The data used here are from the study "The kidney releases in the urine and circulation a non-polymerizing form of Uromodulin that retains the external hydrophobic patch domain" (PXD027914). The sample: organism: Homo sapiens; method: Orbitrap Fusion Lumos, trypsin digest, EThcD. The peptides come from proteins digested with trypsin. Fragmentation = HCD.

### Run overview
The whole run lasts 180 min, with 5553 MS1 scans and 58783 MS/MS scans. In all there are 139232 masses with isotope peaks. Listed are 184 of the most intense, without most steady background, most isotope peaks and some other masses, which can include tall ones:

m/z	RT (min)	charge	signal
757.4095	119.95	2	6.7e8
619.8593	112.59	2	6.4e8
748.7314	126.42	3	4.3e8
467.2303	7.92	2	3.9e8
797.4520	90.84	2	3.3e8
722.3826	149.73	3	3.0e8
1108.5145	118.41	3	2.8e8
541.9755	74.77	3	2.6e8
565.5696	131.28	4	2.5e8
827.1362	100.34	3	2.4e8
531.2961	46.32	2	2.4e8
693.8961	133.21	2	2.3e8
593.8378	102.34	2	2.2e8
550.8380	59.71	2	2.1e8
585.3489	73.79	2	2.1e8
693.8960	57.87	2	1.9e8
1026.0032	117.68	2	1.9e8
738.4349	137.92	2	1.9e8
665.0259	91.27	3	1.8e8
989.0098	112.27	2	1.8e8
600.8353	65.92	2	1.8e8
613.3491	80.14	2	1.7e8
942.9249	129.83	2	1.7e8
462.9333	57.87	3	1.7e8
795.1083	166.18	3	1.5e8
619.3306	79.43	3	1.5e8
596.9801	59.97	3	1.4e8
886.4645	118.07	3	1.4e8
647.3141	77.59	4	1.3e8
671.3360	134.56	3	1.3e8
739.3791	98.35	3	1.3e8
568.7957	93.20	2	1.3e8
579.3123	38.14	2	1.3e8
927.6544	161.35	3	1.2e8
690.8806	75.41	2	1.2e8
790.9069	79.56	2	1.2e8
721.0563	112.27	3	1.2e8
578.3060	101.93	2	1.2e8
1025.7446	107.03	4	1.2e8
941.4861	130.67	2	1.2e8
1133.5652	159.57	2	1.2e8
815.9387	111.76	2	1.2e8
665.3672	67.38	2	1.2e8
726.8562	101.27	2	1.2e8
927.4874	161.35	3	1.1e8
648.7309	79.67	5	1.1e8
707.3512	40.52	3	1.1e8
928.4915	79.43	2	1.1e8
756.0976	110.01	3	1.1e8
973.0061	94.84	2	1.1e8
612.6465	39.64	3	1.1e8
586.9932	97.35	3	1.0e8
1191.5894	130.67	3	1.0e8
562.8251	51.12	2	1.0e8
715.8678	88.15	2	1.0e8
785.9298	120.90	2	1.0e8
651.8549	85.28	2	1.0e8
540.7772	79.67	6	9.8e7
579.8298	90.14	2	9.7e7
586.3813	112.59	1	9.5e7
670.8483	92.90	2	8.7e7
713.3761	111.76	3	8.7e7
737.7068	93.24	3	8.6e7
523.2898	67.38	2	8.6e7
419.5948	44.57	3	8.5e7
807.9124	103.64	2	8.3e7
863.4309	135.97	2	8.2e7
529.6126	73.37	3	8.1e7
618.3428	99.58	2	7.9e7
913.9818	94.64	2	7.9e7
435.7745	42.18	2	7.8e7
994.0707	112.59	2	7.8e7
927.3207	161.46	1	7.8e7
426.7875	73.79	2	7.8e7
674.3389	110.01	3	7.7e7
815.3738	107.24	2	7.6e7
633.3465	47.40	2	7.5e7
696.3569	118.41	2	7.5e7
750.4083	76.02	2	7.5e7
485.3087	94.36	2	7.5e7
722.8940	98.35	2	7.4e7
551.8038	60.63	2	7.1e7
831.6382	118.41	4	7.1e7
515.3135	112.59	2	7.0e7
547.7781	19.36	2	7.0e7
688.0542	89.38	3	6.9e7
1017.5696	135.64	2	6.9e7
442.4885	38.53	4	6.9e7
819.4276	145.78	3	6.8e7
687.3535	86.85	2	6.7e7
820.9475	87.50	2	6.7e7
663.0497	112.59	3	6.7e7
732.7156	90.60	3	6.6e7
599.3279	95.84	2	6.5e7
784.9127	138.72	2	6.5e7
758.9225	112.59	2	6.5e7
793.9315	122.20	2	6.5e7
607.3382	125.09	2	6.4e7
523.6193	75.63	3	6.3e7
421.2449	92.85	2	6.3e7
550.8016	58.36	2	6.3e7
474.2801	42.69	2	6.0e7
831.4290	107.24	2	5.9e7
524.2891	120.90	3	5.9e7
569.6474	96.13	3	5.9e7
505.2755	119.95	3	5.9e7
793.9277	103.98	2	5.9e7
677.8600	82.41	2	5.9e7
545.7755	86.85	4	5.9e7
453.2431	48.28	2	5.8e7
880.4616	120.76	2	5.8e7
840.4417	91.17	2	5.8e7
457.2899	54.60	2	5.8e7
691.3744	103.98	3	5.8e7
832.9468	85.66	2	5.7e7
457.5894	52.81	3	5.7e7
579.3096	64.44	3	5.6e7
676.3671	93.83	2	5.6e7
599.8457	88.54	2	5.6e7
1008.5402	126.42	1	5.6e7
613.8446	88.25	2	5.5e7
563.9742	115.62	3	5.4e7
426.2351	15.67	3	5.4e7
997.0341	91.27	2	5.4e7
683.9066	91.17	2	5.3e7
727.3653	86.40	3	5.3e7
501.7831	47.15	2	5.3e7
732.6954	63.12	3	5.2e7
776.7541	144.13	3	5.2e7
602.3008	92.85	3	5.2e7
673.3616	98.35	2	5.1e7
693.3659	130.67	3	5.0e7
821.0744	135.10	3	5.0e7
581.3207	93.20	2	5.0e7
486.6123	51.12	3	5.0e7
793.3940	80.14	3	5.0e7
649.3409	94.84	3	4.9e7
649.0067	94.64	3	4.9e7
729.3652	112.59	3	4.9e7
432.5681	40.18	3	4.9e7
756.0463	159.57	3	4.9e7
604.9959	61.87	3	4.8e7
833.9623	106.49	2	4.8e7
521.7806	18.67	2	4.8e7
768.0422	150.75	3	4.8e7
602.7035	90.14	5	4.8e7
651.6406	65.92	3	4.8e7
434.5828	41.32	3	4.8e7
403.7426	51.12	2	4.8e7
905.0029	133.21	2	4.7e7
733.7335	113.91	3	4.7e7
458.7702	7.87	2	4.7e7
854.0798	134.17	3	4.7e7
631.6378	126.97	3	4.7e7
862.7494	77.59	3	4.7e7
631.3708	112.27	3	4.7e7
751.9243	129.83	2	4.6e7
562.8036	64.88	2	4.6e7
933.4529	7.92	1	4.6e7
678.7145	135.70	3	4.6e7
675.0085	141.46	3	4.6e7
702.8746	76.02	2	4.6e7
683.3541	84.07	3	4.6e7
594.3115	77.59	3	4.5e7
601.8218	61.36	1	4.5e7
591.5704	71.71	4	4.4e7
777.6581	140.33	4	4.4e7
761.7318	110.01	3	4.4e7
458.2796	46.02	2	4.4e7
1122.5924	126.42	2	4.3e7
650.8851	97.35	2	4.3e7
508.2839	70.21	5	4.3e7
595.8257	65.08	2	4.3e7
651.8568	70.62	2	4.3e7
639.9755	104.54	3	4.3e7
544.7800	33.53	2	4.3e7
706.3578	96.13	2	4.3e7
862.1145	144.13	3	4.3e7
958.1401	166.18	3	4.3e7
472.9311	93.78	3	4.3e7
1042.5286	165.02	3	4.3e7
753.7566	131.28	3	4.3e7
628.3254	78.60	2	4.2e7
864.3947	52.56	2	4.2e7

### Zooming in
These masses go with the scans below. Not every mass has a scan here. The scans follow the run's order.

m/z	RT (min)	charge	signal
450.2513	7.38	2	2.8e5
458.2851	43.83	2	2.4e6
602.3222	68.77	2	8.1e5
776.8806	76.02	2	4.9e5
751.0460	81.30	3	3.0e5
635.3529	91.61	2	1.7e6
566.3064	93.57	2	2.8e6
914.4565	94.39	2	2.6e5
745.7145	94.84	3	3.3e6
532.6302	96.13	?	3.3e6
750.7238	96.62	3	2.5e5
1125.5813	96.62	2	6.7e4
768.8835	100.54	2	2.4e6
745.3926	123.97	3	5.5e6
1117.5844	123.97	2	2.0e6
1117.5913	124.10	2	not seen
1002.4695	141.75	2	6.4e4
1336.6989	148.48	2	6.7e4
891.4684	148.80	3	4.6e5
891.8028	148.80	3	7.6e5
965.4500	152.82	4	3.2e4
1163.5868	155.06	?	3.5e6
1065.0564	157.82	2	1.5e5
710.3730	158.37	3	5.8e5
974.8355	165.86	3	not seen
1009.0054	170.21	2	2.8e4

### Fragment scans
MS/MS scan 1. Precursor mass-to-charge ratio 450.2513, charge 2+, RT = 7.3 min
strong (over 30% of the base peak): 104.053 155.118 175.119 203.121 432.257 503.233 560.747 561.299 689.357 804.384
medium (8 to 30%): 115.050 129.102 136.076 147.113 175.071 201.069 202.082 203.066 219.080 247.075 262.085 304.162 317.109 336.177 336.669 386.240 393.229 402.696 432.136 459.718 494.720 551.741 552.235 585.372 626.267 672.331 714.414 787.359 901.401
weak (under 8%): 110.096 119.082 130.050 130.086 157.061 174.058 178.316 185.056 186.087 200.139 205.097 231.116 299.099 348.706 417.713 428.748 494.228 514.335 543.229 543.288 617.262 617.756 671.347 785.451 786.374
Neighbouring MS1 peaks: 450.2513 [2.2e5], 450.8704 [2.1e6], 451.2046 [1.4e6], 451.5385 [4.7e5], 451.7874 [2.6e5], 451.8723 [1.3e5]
Proposed peptide: [Carbamyl]-AAEAKPAAK
Conf.: 35%
Peak annotations: b1+ 115.050 | y1-H2O+ 129.102 | y1-NH3+ 130.086 | y1+ 147.113 | b2+ 186.087 | y2-H2O+ 200.139 | y7-H2O++ 348.706 | y4+ 386.240 | y8++ 393.229 | y5+ 514.335 | y6+ 585.372 | y7+ 714.414 | y8+ 785.451

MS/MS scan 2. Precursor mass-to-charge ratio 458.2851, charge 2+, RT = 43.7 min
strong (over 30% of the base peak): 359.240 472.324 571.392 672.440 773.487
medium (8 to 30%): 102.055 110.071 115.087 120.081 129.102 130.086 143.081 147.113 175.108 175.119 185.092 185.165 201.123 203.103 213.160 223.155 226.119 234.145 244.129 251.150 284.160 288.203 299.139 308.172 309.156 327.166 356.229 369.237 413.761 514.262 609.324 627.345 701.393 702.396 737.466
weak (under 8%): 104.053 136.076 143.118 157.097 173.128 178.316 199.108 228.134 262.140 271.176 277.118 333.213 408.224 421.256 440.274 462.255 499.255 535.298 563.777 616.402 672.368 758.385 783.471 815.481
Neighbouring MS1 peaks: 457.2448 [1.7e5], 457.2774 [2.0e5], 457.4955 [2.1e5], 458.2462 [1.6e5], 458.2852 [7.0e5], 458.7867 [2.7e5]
Proposed peptide: AATTVLAIR
Conf.: 99%
Peak annotations: a2+ 115.087 | b2+ 143.081 | internal TV-CO 173.128 | internal TT-CO 175.108 | y1+ 175.119 | internal TT-H2O 185.092 | internal VL-CO 185.165 | internal TV 201.123 | internal TT 203.103 | internal VL 213.160 | b3-H2O+ 226.119 | b3+ 244.129 | y2-NH3+ 271.176 | y2+ 288.203 | b4-H2O+ 327.166 | y3+ 359.240 | y8-H2O++ 413.761 | y4+ 472.324 | y5+ 571.392 | y6+ 672.440 | y7+ 773.487
Probably mixed in: AVHINTQFEVSK [z=3] - y1+ 147.113 | y2+ 234.145 | b3+ 308.172 | y3+ 333.213 | b4+ 421.256 | y4+ 462.255 | b5+ 535.298 | y5+ 609.324

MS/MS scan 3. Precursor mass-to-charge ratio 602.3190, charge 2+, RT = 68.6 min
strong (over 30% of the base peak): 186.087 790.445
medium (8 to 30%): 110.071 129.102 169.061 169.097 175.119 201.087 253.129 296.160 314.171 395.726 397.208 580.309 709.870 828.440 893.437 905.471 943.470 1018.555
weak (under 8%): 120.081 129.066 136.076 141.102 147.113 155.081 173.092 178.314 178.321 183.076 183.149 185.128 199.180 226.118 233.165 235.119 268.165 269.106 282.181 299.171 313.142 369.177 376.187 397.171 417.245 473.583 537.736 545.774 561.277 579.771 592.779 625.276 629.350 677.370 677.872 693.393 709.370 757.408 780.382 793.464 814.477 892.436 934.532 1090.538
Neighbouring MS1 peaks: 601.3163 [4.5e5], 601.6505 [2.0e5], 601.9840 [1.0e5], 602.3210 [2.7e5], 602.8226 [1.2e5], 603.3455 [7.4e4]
Proposed peptide: GQLDPIYIER
Conf.: 90%
Peak annotations: imm Y 136.076 | b2-NH3+ 169.061 | y1+ 175.119 | b2+ 186.087 | b3+ 299.171 | y6++ 395.726 | b4-NH3+ 397.171 | y3+ 417.245 | y4+ 580.309 | y5+ 693.393 | y6+ 790.445 | y7+ 905.471 | y8+ 1018.555

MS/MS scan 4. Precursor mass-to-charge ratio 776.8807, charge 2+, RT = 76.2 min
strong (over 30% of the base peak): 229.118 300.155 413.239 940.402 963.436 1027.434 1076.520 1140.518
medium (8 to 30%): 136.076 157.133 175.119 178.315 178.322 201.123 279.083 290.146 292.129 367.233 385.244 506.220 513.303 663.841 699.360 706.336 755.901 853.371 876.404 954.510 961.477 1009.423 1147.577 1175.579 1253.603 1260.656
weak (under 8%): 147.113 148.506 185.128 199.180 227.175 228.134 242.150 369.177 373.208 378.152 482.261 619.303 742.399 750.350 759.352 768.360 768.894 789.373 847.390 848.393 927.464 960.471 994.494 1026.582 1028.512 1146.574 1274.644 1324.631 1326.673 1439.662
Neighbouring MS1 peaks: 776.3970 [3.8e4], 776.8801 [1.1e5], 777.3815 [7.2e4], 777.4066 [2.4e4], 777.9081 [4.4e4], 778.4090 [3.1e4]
Proposed peptide: IDAILSSM[Oxidation]SITDDR
Conf.: 99%
Peak annotations: internal AI-CO 157.133 | y1+ 175.119 | internal AI 185.128 | internal IL-CO 199.180 | a2+ 201.123 | internal IL 227.175 | b2+ 229.118 | y2+ 290.146 | b3+ 300.155 | a4+ 385.244 | b4+ 413.239 | y4+ 506.220 | y5+ 619.303 | y6+ 706.336 | p-NH3++ 768.360 | y7-CH4SO+ 789.373 | y7+ 853.371 | y8-CH4SO+ 876.404 | y8+ 940.402 | y9-CH4SO+ 963.436 | y9-H2O+ 1009.423 | y9+ 1027.434 | y10-CH4SO+ 1076.520 | y10+ 1140.518 | y11+ 1253.603 | y12+ 1324.631 | y13+ 1439.662

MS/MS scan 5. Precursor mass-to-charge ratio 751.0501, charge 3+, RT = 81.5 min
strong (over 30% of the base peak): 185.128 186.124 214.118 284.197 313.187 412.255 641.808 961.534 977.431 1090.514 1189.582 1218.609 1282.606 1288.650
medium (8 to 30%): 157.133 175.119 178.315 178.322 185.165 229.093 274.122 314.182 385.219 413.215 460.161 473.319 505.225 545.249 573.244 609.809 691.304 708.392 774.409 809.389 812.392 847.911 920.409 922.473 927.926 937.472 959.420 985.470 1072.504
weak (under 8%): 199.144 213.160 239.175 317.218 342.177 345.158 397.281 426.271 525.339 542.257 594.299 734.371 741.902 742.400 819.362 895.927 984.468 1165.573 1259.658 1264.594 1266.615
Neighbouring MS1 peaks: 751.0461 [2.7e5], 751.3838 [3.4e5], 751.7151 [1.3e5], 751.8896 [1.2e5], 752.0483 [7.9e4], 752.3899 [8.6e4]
Proposed peptide: AIVIC[Carbamidomethyl]AGGGGIPTM[Oxidation]YGEDGKLR
Conf.: 90%
Peak annotations: a2+ 157.133 | y1+ 175.119 | b2+ 185.128 | internal GGGG 229.093 | b3+ 284.197 | internal IC[Carbamidomethyl]A 345.158 | b4+ 397.281 | y4+ 473.319 | y11-CH4SO++ 609.809 | y11++ 641.808 | y7+ 774.409 | y16++ 812.392 | y17++ 847.911 | y18-CH4SO++ 895.927 | y18++ 927.926 | y8+ 937.472 | y19++ 984.468 | y11-CH4SO+ 1218.609 | y11-H2O+ 1264.594 | y11+ 1282.606
Probably mixed in: NVVVLGTQWGDEGK [z=2] - b2+ 214.118 | b3+ 313.187 | b4+ 412.255 | y5+ 505.225 | b5+ 525.339 | y6+ 691.304 | y7+ 819.362 | y8+ 920.409 | y9+ 977.431 | y10+ 1090.514 | y11+ 1189.582 | y12+ 1288.650

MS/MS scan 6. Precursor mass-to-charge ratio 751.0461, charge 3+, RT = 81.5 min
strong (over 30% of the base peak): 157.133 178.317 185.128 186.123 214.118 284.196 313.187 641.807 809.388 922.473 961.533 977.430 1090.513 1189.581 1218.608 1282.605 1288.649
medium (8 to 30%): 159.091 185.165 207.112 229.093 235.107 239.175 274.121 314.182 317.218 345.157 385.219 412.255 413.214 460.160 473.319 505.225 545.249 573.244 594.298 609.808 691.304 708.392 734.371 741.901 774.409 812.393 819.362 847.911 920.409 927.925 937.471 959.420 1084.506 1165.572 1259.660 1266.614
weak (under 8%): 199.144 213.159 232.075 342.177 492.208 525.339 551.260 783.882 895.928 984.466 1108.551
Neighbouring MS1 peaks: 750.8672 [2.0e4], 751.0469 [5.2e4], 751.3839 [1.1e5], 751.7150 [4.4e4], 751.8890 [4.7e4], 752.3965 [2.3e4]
Same precursor as scan 5 and at about the same time. Recurring here: scan 5's y7+, y8+, y11+, y11++, y16++, y17++, y18++ and y19++.
Proposed peptide: AIVIC[Carbamidomethyl]AGGGGIPTM[Oxidation]YGEDGKLR
Conf.: 99%
Peak annotations: a2+ 157.133 | b2+ 185.128 | internal GGGG 229.093 | b3+ 284.196 | internal IC[Carbamidomethyl]A 345.157 | y4+ 473.319 | y11-CH4SO++ 609.808 | y11++ 641.807 | y7+ 774.409 | y15++ 783.882 | y16++ 812.393 | y17++ 847.911 | y18-CH4SO++ 895.928 | y18++ 927.925 | y8+ 937.471 | y19++ 984.466 | y9+ 1084.506 | y11-CH4SO+ 1218.608 | y11+ 1282.605
Probably mixed in: NVVVLGTQWGDEGK [z=2] - b2+ 214.118 | b3+ 313.187 | b4+ 412.255 | y5+ 505.225 | b5+ 525.339 | y6+ 691.304 | y7+ 819.362 | y8+ 920.409 | y9+ 977.430 | y10+ 1090.513 | y11+ 1189.581 | y12+ 1288.649

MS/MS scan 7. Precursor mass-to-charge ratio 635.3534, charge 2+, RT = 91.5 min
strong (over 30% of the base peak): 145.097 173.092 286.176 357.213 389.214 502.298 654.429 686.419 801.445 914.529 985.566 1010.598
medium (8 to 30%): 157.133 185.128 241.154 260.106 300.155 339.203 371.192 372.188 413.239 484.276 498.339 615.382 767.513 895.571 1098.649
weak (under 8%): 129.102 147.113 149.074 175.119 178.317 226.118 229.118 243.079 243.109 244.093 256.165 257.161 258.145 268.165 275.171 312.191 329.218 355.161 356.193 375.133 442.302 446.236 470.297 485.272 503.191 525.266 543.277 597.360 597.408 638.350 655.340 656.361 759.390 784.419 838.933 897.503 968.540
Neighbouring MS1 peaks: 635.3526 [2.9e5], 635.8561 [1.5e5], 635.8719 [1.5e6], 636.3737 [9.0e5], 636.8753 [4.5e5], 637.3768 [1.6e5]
Proposed peptide: MQDQLGVPLLR
Conf.: 90%
Peak annotations: y1+ 175.119 | b2-NH3+ 243.079 | b2+ 260.106 | b3+ 375.133 | y4+ 498.339 | b4+ 503.191 | y5+ 597.408 | y6+ 654.429 | y7+ 767.513 | y8+ 895.571 | y9+ 1010.598
Probably mixed in: TALAIDAIINQK [z=2] - y1+ 147.113 | b2+ 173.092 | y2+ 275.171 | b3+ 286.176 | b4+ 357.213 | y3+ 389.214 | b5+ 470.297 | y4+ 502.298 | y5+ 615.382 | b7+ 656.361 | y6+ 686.419 | y7+ 801.445 | y8+ 914.529 | y9+ 985.566 | y10+ 1098.649

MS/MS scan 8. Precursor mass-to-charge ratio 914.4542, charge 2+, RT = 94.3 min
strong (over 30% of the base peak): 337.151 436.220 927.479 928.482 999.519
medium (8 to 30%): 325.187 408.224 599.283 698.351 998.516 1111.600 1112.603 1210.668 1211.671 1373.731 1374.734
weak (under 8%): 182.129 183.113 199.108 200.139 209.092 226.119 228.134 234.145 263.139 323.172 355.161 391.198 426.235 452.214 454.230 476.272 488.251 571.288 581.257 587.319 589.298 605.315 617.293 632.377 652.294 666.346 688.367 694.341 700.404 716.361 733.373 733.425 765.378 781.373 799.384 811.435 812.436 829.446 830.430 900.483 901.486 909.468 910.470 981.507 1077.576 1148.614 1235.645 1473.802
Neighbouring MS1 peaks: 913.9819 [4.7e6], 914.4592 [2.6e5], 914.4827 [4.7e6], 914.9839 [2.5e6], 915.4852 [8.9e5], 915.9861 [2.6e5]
Proposed peptide: TM[Oxidation]GSTVSAC[Carbamidomethyl]LATPFQIK
Conf.: 90%
Peak annotations: y5+ 632.377 | y6+ 733.425 | y9+ 1077.576 | y10+ 1148.614 | y11+ 1235.645

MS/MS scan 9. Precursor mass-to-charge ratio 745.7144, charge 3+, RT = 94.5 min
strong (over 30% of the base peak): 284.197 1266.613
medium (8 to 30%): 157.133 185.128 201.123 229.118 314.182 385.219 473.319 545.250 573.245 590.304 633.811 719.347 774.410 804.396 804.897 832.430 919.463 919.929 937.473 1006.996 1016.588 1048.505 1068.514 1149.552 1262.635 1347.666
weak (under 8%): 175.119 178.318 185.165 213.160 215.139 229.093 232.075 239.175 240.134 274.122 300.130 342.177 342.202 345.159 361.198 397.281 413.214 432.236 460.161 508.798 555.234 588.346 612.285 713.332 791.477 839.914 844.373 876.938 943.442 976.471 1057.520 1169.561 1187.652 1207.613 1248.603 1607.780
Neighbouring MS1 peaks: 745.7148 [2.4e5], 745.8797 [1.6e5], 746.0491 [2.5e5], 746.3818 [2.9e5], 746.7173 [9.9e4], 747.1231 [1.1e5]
Relative to scan 6, the neutral mass is about 16.00 Da lighter. The peaks in common include that scan's b2+, b3+, y4+, y7+ and y8+. Moved by the same mass, divided by the ion's charge: scan 6's y9+ to 1068.514, y11+ to 1266.613, y11++ to 633.811, y16++ to 804.396, y17++ to 839.914.
Proposed peptide: AIVIC[Carbamidomethyl]AGGGGIPTMYGEDGKLR
Conf.: 99%
Peak annotations: a2+ 157.133 | y1+ 175.119 | b2+ 185.128 | internal IV-CO 185.165 | internal IV 213.160 | internal GGGG 229.093 | internal C[Carbamidomethyl]A 232.075 | internal IC[Carbamidomethyl] 274.122 | b3+ 284.197 | internal IC[Carbamidomethyl]A 345.159 | b4+ 397.281 | y4+ 473.319 | y5+ 588.346 | y11++ 633.811 | y7+ 774.410 | y16++ 804.396 | y16++ isotope 804.897 | y17++ 839.914 | y8-H2O+ 919.463 | y18++ 919.929 | y8+ 937.473 | y19++ 976.471 | y9+ 1068.514 | y10+ 1169.561 | y11-H2O+ 1248.603 | y11+ 1266.613 | y16+ 1607.780

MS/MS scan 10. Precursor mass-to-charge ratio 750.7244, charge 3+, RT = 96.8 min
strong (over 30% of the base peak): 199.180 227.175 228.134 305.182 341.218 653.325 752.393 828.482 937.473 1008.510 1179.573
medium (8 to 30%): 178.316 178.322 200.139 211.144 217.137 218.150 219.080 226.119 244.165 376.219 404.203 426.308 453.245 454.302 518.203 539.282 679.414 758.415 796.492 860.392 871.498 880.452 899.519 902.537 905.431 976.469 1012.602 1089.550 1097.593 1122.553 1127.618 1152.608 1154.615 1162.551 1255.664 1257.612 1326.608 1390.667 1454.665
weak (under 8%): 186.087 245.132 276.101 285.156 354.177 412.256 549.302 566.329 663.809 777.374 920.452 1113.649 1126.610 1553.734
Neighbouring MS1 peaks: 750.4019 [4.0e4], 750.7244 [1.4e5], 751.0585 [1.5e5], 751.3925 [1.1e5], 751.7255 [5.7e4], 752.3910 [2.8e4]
Proposed peptide: IINIGSVVGAM[Oxidation]GNAGQVNYASAK
Conf.: 99%
Peak annotations: internal NA 186.087 | a2+ 199.180 | y2-H2O+ 200.139 | y2+ 218.150 | internal AM[Oxidation] 219.080 | b2+ 227.175 | internal IN 228.134 | internal GAM[Oxidation] 276.101 | internal NIG 285.156 | y3+ 305.182 | b3+ 341.218 | y4+ 376.219 | a4+ 426.308 | b4+ 454.302 | y5+ 539.282 | y6+ 653.325 | y13++ 663.809 | b7-H2O+ 679.414 | y7+ 752.393 | y16++ 777.374 | b8+ 796.492 | y8+ 880.452 | y9-NH3+ 920.452 | y9+ 937.473 | y10+ 1008.510 | y11+ 1122.553 | y12-NH3+ 1162.551 | y12+ 1179.573 | y13+ 1326.608 | y15-CH4SO+ 1390.667 | y15+ 1454.665 | y16+ 1553.734

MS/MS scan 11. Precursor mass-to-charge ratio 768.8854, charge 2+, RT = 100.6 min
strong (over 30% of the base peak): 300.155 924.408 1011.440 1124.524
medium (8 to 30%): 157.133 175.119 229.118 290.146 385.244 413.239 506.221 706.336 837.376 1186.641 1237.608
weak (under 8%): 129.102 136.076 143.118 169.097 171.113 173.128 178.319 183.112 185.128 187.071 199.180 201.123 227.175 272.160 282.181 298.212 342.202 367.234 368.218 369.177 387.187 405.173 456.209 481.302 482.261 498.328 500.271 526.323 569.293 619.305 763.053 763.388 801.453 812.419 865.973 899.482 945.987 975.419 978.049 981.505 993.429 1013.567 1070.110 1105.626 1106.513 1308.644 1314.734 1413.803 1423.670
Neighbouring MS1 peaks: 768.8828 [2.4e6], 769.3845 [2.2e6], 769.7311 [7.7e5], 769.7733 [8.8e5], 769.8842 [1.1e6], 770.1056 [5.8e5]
Against scan 4, this peptide measures about 15.99 Da lighter. Shared peaks include scan 4's b2+, b3+, b4+, y1+, y2+, y4+, y5+ and y6+. Shifted by that mass: that scan's y7+ to 837.376, y8+ to 924.408, y9+ to 1011.440, y10+ to 1124.524, y11+ to 1237.608.
Proposed peptide: IDAILSSMSITDDR
Conf.: 99%
Peak annotations: internal AI-CO 157.133 | y1+ 175.119 | internal AI 185.128 | internal DA 187.071 | internal IL-CO 199.180 | a2+ 201.123 | internal IL 227.175 | b2+ 229.118 | a3+ 272.160 | y2+ 290.146 | internal AIL 298.212 | b3+ 300.155 | a4+ 385.244 | y3+ 405.173 | b4+ 413.239 | a5+ 498.328 | y4+ 506.221 | b5+ 526.323 | y5+ 619.305 | y6+ 706.336 | y7+ 837.376 | y8+ 924.408 | y9-H2O+ 993.429 | y9+ 1011.440 | y10-H2O+ 1106.513 | y10+ 1124.524 | y11+ 1237.608 | y12+ 1308.644 | y13+ 1423.670

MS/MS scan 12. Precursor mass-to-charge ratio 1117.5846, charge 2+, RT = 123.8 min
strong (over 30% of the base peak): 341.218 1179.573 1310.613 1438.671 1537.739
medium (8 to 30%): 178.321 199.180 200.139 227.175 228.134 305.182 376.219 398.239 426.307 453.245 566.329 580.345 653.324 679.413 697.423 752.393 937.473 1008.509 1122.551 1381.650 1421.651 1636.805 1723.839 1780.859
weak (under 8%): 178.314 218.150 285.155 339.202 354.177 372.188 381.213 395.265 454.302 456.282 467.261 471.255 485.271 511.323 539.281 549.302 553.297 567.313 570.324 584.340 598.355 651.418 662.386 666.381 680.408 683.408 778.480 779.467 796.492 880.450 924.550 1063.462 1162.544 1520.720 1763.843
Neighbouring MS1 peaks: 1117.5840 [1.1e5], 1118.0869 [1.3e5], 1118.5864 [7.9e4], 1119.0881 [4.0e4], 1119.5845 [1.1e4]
Against scan 10, the neutral mass is about 16.00 Da lighter. Recurring here: that scan's y5+, y6+, y7+, y8+, y9+, y10+, y11+ and y12+. Moved by the same mass: scan 10's y13+ to 1310.613, y15+ to 1438.671, y16+ to 1537.739.
Proposed peptide: IINIGSVVGAMGNAGQVNYASAK
Conf.: 99%
Peak annotations: a2+ 199.180 | y2-H2O+ 200.139 | y2+ 218.150 | b2+ 227.175 | internal IN 228.134 | internal NIG 285.155 | y3+ 305.182 | b3+ 341.218 | internal NIGS 372.188 | y4+ 376.219 | internal INIG 398.239 | a4+ 426.307 | b4+ 454.302 | b5+ 511.323 | y5+ 539.281 | b6-H2O+ 580.345 | b6+ 598.355 | y6+ 653.324 | b7-H2O+ 679.413 | b7+ 697.423 | y7+ 752.393 | b8-H2O+ 778.480 | b8-NH3+ 779.467 | b8+ 796.492 | y8+ 880.450 | b10+ 924.550 | y9+ 937.473 | y10+ 1008.509 | y11+ 1122.551 | y12-NH3+ 1162.544 | y12+ 1179.573 | y13+ 1310.613 | y14+ 1381.650 | y15-NH3+ 1421.651 | y15+ 1438.671 | y16-NH3+ 1520.720 | y16+ 1537.739 | y17+ 1636.805 | y18+ 1723.839 | y19-NH3+ 1763.843 | y19+ 1780.859

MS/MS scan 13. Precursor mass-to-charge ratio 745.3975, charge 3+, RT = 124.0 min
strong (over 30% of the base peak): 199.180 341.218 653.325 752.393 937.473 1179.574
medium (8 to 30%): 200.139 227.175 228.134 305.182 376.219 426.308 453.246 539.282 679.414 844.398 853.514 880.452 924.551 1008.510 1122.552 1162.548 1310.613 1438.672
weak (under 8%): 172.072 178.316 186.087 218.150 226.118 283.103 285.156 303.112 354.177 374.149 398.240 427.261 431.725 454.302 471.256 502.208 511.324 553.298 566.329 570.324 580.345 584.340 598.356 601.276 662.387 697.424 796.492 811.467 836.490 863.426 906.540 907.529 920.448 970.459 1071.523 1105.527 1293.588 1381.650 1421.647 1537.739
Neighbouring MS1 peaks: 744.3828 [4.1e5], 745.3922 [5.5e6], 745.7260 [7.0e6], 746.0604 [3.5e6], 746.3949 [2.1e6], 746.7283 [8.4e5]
The same neutral mass as scan 12, in a different charge state and at about the same time. Shared peaks include scan 12's y9+, y10+, y11+, y12+, y13+, y14+, y15+ and y16+.
Proposed peptide: IINIGSVVGAMGNAGQVNYASAK
Conf.: 90%
Peak annotations: internal GN 172.072 | internal NA 186.087 | a2+ 199.180 | y2-H2O+ 200.139 | y2+ 218.150 | b2+ 227.175 | internal IN 228.134 | internal NIG 285.156 | internal MGN 303.112 | y3+ 305.182 | b3+ 341.218 | internal AMGN 374.149 | y4+ 376.219 | internal INIG 398.240 | a4+ 426.308 | y8-H2O++ 431.725 | b4+ 454.302 | b5+ 511.324 | y5+ 539.282 | b6-H2O+ 580.345 | b6+ 598.356 | y6+ 653.325 | b7-H2O+ 679.414 | b7+ 697.424 | y7+ 752.393 | b8+ 796.492 | b9-NH3+ 836.490 | b9+ 853.514 | y8-NH3+ 863.426 | y8+ 880.452 | b10-H2O+ 906.540 | b10-NH3+ 907.529 | y9-NH3+ 920.448 | b10+ 924.551 | y9+ 937.473 | y10+ 1008.510 | y11-NH3+ 1105.527 | y11+ 1122.552 | y12-NH3+ 1162.548 | y12+ 1179.574 | y13-NH3+ 1293.588 | y13+ 1310.613 | y14+ 1381.650 | y15-NH3+ 1421.647 | y15+ 1438.672 | y16+ 1537.739

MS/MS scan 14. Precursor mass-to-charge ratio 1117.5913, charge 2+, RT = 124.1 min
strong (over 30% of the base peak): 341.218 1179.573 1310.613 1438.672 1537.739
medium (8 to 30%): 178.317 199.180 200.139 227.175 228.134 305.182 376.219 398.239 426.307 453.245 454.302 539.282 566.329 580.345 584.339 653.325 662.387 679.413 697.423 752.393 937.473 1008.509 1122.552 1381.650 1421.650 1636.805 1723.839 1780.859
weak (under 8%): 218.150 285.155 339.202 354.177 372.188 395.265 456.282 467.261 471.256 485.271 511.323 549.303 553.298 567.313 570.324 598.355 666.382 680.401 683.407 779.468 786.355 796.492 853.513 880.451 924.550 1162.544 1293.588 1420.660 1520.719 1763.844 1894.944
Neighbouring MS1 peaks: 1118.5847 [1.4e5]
Same neutral mass as scan 13, at another charge and at about the same time. Shared peaks include that scan's y9+, y10+, y11+, y12+, y13+, y14+, y15+ and y16+.
Proposed peptide: IINIGSVVGAMGNAGQVNYASAK
Conf.: 90%
Peak annotations: a2+ 199.180 | y2-H2O+ 200.139 | y2+ 218.150 | b2+ 227.175 | internal IN 228.134 | internal NIG 285.155 | y3+ 305.182 | b3+ 341.218 | internal NIGS 372.188 | y4+ 376.219 | internal INIG 398.239 | a4+ 426.307 | b4+ 454.302 | b5+ 511.323 | y5+ 539.282 | b6-H2O+ 580.345 | b6+ 598.355 | y6+ 653.325 | b7-H2O+ 679.413 | b7-NH3+ 680.401 | b7+ 697.423 | y7+ 752.393 | b8-NH3+ 779.468 | b8+ 796.492 | b9+ 853.513 | y8+ 880.451 | b10+ 924.550 | y9+ 937.473 | y10+ 1008.509 | y11+ 1122.552 | y12-NH3+ 1162.544 | y12+ 1179.573 | y13-NH3+ 1293.588 | y13+ 1310.613 | y14+ 1381.650 | y15-H2O+ 1420.660 | y15-NH3+ 1421.650 | y15+ 1438.672 | y16-NH3+ 1520.719 | y16+ 1537.739 | y17+ 1636.805 | y18+ 1723.839 | y19-NH3+ 1763.844 | y19+ 1780.859

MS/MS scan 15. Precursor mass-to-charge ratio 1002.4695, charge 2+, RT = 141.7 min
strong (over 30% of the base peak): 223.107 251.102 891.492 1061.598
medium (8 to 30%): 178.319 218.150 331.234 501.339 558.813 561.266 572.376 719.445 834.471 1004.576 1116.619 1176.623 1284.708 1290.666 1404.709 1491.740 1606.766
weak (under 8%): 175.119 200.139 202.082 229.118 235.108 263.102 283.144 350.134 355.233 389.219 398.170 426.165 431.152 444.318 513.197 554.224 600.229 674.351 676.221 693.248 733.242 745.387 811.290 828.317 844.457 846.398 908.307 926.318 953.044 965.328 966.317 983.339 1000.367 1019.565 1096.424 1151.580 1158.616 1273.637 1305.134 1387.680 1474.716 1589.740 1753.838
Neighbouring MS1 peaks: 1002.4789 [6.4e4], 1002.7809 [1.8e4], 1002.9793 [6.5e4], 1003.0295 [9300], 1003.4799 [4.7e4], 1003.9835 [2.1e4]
Proposed peptide: SYFDSNNDGIGDFAGLIAK
Conf.: 99%
Peak annotations: y2-H2O+ 200.139 | internal SN 202.082 | y2+ 218.150 | a2+ 223.107 | internal FD-CO 235.108 | b2+ 251.102 | internal FD 263.102 | y3+ 331.234 | internal FDS 350.134 | internal AGLI 355.233 | internal FAGL 389.219 | b3+ 398.170 | internal YFD 426.165 | internal DSNN 431.152 | y4+ 444.318 | y5+ 501.339 | b4+ 513.197 | y6+ 572.376 | b5+ 600.229 | y7+ 719.445 | b7-NH3+ 811.290 | b7+ 828.317 | y8+ 834.471 | y9+ 891.492 | b8-NH3+ 926.318 | b9-NH3+ 983.339 | b9+ 1000.367 | y10+ 1004.576 | y11+ 1061.598 | b10-NH3+ 1096.424 | y12-H2O+ 1158.616 | y12+ 1176.623 | y13-NH3+ 1273.637 | y13+ 1290.666 | y14-NH3+ 1387.680 | y14+ 1404.709 | y15-NH3+ 1474.716 | y15+ 1491.740 | y16-NH3+ 1589.740 | y16+ 1606.766 | y17+ 1753.838

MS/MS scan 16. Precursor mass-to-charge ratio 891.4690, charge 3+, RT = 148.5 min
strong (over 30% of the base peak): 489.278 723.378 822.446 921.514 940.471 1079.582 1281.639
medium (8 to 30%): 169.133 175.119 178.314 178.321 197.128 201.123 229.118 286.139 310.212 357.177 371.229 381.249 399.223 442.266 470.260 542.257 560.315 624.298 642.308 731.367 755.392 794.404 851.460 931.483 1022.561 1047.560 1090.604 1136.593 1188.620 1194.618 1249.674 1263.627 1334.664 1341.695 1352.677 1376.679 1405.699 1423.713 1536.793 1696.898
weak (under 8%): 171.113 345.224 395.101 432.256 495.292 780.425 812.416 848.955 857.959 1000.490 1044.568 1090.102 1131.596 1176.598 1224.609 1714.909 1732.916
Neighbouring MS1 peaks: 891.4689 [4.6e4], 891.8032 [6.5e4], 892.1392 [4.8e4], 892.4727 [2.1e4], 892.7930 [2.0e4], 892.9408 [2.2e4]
Proposed peptide: GIDIAGDLGQPVLAASDGTVVYAGSGLR
Conf.: 99%
Peak annotations: internal PV-CO 169.133 | b2+ 171.113 | y1+ 175.119 | internal PV 197.128 | internal TV 201.123 | internal ID 229.118 | b3+ 286.139 | internal PVL 310.212 | y3+ 345.224 | internal DIAG 357.177 | a4+ 371.229 | internal PVLA 381.249 | b4+ 399.223 | y4+ 432.256 | a5+ 442.266 | b5+ 470.260 | y5+ 489.278 | y6+ 560.315 | b7-H2O+ 624.298 | b7+ 642.308 | y7+ 723.378 | b8+ 755.392 | b9-H2O+ 794.404 | b9+ 812.416 | y8+ 822.446 | y18-H2O++ 857.959 | y9+ 921.514 | b10+ 940.471 | y10+ 1022.561 | y11+ 1079.582 | b12+ 1136.593 | y12-H2O+ 1176.598 | y12+ 1194.618 | b13+ 1249.674 | y13-H2O+ 1263.627 | y13+ 1281.639 | y14-H2O+ 1334.664 | y14+ 1352.677 | y15-H2O+ 1405.699 | y15+ 1423.713 | y16+ 1536.793 | y18-H2O+ 1714.909 | y18+ 1732.916

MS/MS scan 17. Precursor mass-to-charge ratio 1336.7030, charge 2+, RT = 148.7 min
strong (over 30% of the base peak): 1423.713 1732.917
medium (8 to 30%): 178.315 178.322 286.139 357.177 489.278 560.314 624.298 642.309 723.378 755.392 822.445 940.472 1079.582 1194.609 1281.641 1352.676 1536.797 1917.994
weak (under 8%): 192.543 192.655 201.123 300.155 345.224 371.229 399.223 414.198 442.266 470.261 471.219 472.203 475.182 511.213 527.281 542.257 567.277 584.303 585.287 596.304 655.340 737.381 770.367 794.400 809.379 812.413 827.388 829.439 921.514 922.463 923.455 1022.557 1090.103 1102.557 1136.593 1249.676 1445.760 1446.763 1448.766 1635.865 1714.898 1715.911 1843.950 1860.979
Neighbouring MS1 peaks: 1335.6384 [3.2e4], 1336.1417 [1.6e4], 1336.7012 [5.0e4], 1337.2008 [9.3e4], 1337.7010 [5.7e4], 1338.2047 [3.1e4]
Same neutral mass as scan 16, at another charge and at about the same time. Shared peaks include that scan's y10+, y11+, y12+, y13+, y14+, y15+, y16+ and y18+.
Proposed peptide: GIDIAGDLGQPVLAASDGTVVYAGSGLR
Conf.: 99%
Peak annotations: internal TV 201.123 | b3+ 286.139 | internal DIA 300.155 | y3+ 345.224 | internal DIAG 357.177 | a4+ 371.229 | b4+ 399.223 | internal DLGQ 414.198 | a5+ 442.266 | b5+ 470.261 | y5+ 489.278 | b6+ 527.281 | y6+ 560.314 | b7-H2O+ 624.298 | b7+ 642.309 | y7+ 723.378 | b8-H2O+ 737.381 | b8+ 755.392 | b9-H2O+ 794.400 | b9+ 812.413 | y8+ 822.445 | y9+ 921.514 | b10-H2O+ 922.463 | b10+ 940.472 | y10+ 1022.557 | y11+ 1079.582 | b12+ 1136.593 | y12+ 1194.609 | b13+ 1249.676 | y13+ 1281.641 | y14+ 1352.676 | y15+ 1423.713 | y16+ 1536.797 | y17+ 1635.865 | y18-H2O+ 1714.898 | y18-H2O+ isotope 1715.911 | y18+ 1732.917 | y19-NH3+ 1843.950 | y19+ 1860.979 | y20+ 1917.994

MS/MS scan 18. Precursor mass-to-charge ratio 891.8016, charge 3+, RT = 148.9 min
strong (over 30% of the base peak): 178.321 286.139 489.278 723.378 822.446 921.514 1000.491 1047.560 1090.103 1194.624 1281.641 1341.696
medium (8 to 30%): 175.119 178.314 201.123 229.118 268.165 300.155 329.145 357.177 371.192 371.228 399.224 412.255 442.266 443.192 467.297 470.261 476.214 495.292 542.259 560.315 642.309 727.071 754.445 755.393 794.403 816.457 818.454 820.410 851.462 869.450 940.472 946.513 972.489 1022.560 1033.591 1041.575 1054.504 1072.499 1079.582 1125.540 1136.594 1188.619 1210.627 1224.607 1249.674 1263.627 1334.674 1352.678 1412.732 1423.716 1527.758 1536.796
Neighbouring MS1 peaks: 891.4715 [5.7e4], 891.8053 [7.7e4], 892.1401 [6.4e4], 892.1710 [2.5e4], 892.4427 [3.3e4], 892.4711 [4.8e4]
Proposed peptide: GIDIAGDLGQPVLAASDGTVVYAGSGLR picked at isotope +1
Conf.: 99%
Peak annotations: y1+ 175.119 | internal TV 201.123 | internal ID 229.118 | b3+ 286.139 | internal DIA 300.155 | internal DIAG 357.177 | a4+ 371.228 | b4+ 399.224 | a5+ 442.266 | b5+ 470.261 | y5+ 489.278 | y6+ 560.315 | b7+ 642.309 | y7+ 723.378 | b8+ 755.393 | b9-H2O+ 794.403 | y8+ 822.446 | y9+ 921.514 | b10+ 940.472 | y10+ 1022.560 | y11+ 1079.582 | b12+ 1136.594 | b13+ 1249.674 | y13-H2O+ 1263.627 | y13+ 1281.641 | y14-H2O+ 1334.674 | y14+ 1352.678 | y15+ 1423.716 | y16+ 1536.796

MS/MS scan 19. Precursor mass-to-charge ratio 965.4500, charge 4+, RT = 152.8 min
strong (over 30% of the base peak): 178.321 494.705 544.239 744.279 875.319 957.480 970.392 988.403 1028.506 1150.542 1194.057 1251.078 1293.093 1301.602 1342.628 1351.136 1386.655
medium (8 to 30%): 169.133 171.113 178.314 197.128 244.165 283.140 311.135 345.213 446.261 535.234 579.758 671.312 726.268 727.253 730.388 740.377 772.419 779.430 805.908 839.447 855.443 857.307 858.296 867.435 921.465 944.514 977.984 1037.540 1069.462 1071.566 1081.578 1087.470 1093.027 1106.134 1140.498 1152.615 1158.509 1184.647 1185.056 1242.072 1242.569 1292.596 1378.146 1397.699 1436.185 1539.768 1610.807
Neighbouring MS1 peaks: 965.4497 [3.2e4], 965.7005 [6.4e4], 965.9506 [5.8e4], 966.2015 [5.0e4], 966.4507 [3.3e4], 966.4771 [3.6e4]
Proposed peptide: QAGADDADMLVAVTNSDETNMVAC[Carbamidomethyl]QVAHTLFHTPTK
Conf.: 99%
Peak annotations: internal VA 171.113 | b4-NH3+ 311.135 | y3+ 345.213 | y4+ 446.261 | b8-H2O+ 726.268 | b8-NH3+ 727.253 | y6+ 730.388 | b8+ 744.279 | y14++ 805.908 | y15++ 855.443 | b9-H2O+ 857.307 | b9-NH3+ 858.296 | b9+ 875.319 | y8+ 944.514 | b10-H2O+ 970.392 | y17++ 977.984 | b10+ 988.403 | y18++ 1028.506 | b11-H2O+ 1069.462 | y9+ 1081.578 | b11+ 1087.470 | y19++ 1093.027 | b12-H2O+ 1140.498 | y20++ 1150.542 | y10+ 1152.615 | b12+ 1158.509 | y21-H2O++ 1185.056 | y21++ 1194.057 | y22-H2O++ 1242.072 | y22-NH3++ 1242.569 | y22++ 1251.078 | y23-H2O++ 1292.596 | y23-NH3++ 1293.093 | y23++ 1301.602 | y24-NH3++ 1342.628 | y24++ 1351.136 | y25-NH3++ 1378.146 | y25++ 1386.655 | y26++ 1436.185 | y13+ 1539.768 | y14+ 1610.807

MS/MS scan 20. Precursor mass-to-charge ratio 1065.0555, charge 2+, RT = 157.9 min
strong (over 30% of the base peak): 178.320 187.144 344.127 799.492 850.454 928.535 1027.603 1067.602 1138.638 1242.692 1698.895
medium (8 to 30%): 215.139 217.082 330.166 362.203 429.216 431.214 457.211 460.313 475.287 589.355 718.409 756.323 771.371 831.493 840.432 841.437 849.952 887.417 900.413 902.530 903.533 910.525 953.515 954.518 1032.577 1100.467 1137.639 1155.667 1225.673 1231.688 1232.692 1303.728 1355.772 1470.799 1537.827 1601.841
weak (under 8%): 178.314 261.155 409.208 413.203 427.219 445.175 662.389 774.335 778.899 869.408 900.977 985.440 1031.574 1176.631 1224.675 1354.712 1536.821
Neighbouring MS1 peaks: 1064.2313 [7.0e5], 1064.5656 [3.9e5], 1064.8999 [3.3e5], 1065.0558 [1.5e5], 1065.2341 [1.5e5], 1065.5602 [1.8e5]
Proposed peptide: TLDTPM[Oxidation]DIAQVEPLESILK
Conf.: 99%
Peak annotations: a2+ 187.144 | b2+ 215.139 | internal DT 217.082 | b3+ 330.166 | b4-H2O+ 413.203 | internal LDTP 427.219 | b4+ 431.214 | y4+ 460.313 | y5+ 589.355 | y7+ 799.492 | y15-NH3++ 841.437 | y15++ 849.952 | y15++ isotope 850.454 | y8-H2O+ 910.525 | y8+ 928.535 | y9+ 1027.603 | y10-NH3+ 1138.638 | y10+ 1155.667 | y14+ 1601.841 | y15+ 1698.895

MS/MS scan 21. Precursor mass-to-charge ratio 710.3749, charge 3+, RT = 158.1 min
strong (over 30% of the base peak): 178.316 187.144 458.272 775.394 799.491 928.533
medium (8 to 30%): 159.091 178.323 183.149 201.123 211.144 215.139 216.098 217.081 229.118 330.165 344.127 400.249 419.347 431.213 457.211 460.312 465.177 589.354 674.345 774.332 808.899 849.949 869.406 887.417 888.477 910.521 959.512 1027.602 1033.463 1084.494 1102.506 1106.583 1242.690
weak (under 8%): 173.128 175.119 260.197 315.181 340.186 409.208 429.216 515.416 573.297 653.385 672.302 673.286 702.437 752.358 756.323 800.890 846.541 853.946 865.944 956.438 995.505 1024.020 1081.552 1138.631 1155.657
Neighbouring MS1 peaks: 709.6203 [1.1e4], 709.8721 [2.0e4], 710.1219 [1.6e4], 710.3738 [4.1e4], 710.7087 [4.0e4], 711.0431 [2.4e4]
The same neutral mass as scan 20, at another charge and at about the same time. Shared peaks include that scan's b4+, y4+, y5+, y7+, y8+, y9+, y10+ and y15++.
Proposed peptide: TLDTPM[Oxidation]DIAQVEPLESILK
Conf.: 99%
Peak annotations: internal SI-CO 173.128 | internal PL-CO 183.149 | y3++ 187.144 | internal SI 201.123 | internal PL 211.144 | b2+ 215.139 | internal DT 217.081 | internal LD 229.118 | y2+ 260.197 | b3+ 330.165 | internal EPL 340.186 | y7++ 400.249 | b4+ 431.213 | y4+ 460.312 | y5+ 589.354 | internal PLESIL 653.385 | internal PM[Oxidation]DIAQ 672.302 | y6+ 702.437 | y7+ 799.491 | y15++ 849.949 | y8-H2O+ 910.521 | y8+ 928.533 | b9-H2O+ 956.438 | y9+ 1027.602 | b10-H2O+ 1084.494 | b10+ 1102.506 | y10-NH3+ 1138.631 | y10+ 1155.657
Probably mixed in: DYWKPEDVKIDNLIFAITTDPSVR [z=4] - y1+ 175.119 | y4+ 458.272 | b3+ 465.177 | y5+ 573.297 | y6+ 674.345 | y7+ 775.394 | y8+ 888.477 | y9+ 959.512 | b8+ 1033.463 | y10+ 1106.583

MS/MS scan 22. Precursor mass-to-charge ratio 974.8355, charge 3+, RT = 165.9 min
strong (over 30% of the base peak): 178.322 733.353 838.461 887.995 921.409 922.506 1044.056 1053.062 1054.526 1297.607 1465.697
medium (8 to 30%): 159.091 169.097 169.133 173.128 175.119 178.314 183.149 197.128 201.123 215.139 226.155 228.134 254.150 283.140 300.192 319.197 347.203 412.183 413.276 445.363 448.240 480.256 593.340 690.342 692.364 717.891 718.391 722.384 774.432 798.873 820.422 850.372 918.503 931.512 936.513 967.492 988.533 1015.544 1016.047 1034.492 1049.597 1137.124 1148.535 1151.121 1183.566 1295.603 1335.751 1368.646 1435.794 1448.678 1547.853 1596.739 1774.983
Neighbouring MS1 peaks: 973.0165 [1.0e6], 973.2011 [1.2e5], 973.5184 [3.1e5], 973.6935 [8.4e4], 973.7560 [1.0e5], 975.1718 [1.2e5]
Proposed peptide: SIVLLSPLGYSPTGEIFNLAC[Carbamidomethyl]EDVATR
Conf.: 90%
Peak annotations: a2+ 173.128 | y1+ 175.119 | b2+ 201.123 | b3+ 300.192 | y3+ 347.203 | b4+ 413.276 | y6+ 690.342 | y7+ 850.372 | y8+ 921.409 | y9+ 1034.492 | y10+ 1148.535 | y11+ 1295.603

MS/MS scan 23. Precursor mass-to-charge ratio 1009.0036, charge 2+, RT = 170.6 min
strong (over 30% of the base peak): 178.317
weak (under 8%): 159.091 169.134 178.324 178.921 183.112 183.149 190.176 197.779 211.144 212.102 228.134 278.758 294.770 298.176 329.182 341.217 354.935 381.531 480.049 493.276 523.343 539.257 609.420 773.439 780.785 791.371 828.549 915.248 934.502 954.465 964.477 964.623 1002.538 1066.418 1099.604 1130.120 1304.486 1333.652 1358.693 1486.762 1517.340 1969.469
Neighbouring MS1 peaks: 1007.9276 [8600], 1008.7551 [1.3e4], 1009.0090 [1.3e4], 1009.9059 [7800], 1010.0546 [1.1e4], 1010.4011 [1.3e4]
Proposed peptide: unassigned

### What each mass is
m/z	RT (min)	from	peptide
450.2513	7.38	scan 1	[Carbamyl]-AAEAKPAAK (only a guess)
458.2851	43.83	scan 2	AATTVLAIR
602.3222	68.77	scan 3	GQLDPIYIER
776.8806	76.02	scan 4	IDAILSSM[Oxidation]SITDDR
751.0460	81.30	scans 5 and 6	AIVIC[Carbamidomethyl]AGGGGIPTM[Oxidation]YGEDGKLR
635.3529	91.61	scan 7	MQDQLGVPLLR
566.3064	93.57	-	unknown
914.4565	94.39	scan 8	TM[Oxidation]GSTVSAC[Carbamidomethyl]LATPFQIK
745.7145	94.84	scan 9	AIVIC[Carbamidomethyl]AGGGGIPTMYGEDGKLR
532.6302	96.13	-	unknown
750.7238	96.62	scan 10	IINIGSVVGAM[Oxidation]GNAGQVNYASAK
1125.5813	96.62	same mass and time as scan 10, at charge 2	IINIGSVVGAM[Oxidation]GNAGQVNYASAK
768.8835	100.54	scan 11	IDAILSSMSITDDR
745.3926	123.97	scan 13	IINIGSVVGAMGNAGQVNYASAK
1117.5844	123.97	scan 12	IINIGSVVGAMGNAGQVNYASAK
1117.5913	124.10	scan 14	IINIGSVVGAMGNAGQVNYASAK
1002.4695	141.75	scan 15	SYFDSNNDGIGDFAGLIAK
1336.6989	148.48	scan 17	GIDIAGDLGQPVLAASDGTVVYAGSGLR
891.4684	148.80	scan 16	GIDIAGDLGQPVLAASDGTVVYAGSGLR
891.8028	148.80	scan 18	GIDIAGDLGQPVLAASDGTVVYAGSGLR picked at isotope +1
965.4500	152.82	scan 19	QAGADDADMLVAVTNSDETNMVAC[Carbamidomethyl]QVAHTLFHTPTK
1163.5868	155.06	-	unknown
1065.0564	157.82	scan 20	TLDTPM[Oxidation]DIAQVEPLESILK
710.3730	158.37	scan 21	TLDTPM[Oxidation]DIAQVEPLESILK
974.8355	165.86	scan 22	SIVLLSPLGYSPTGEIFNLAC[Carbamidomethyl]EDVATR
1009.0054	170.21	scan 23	unknown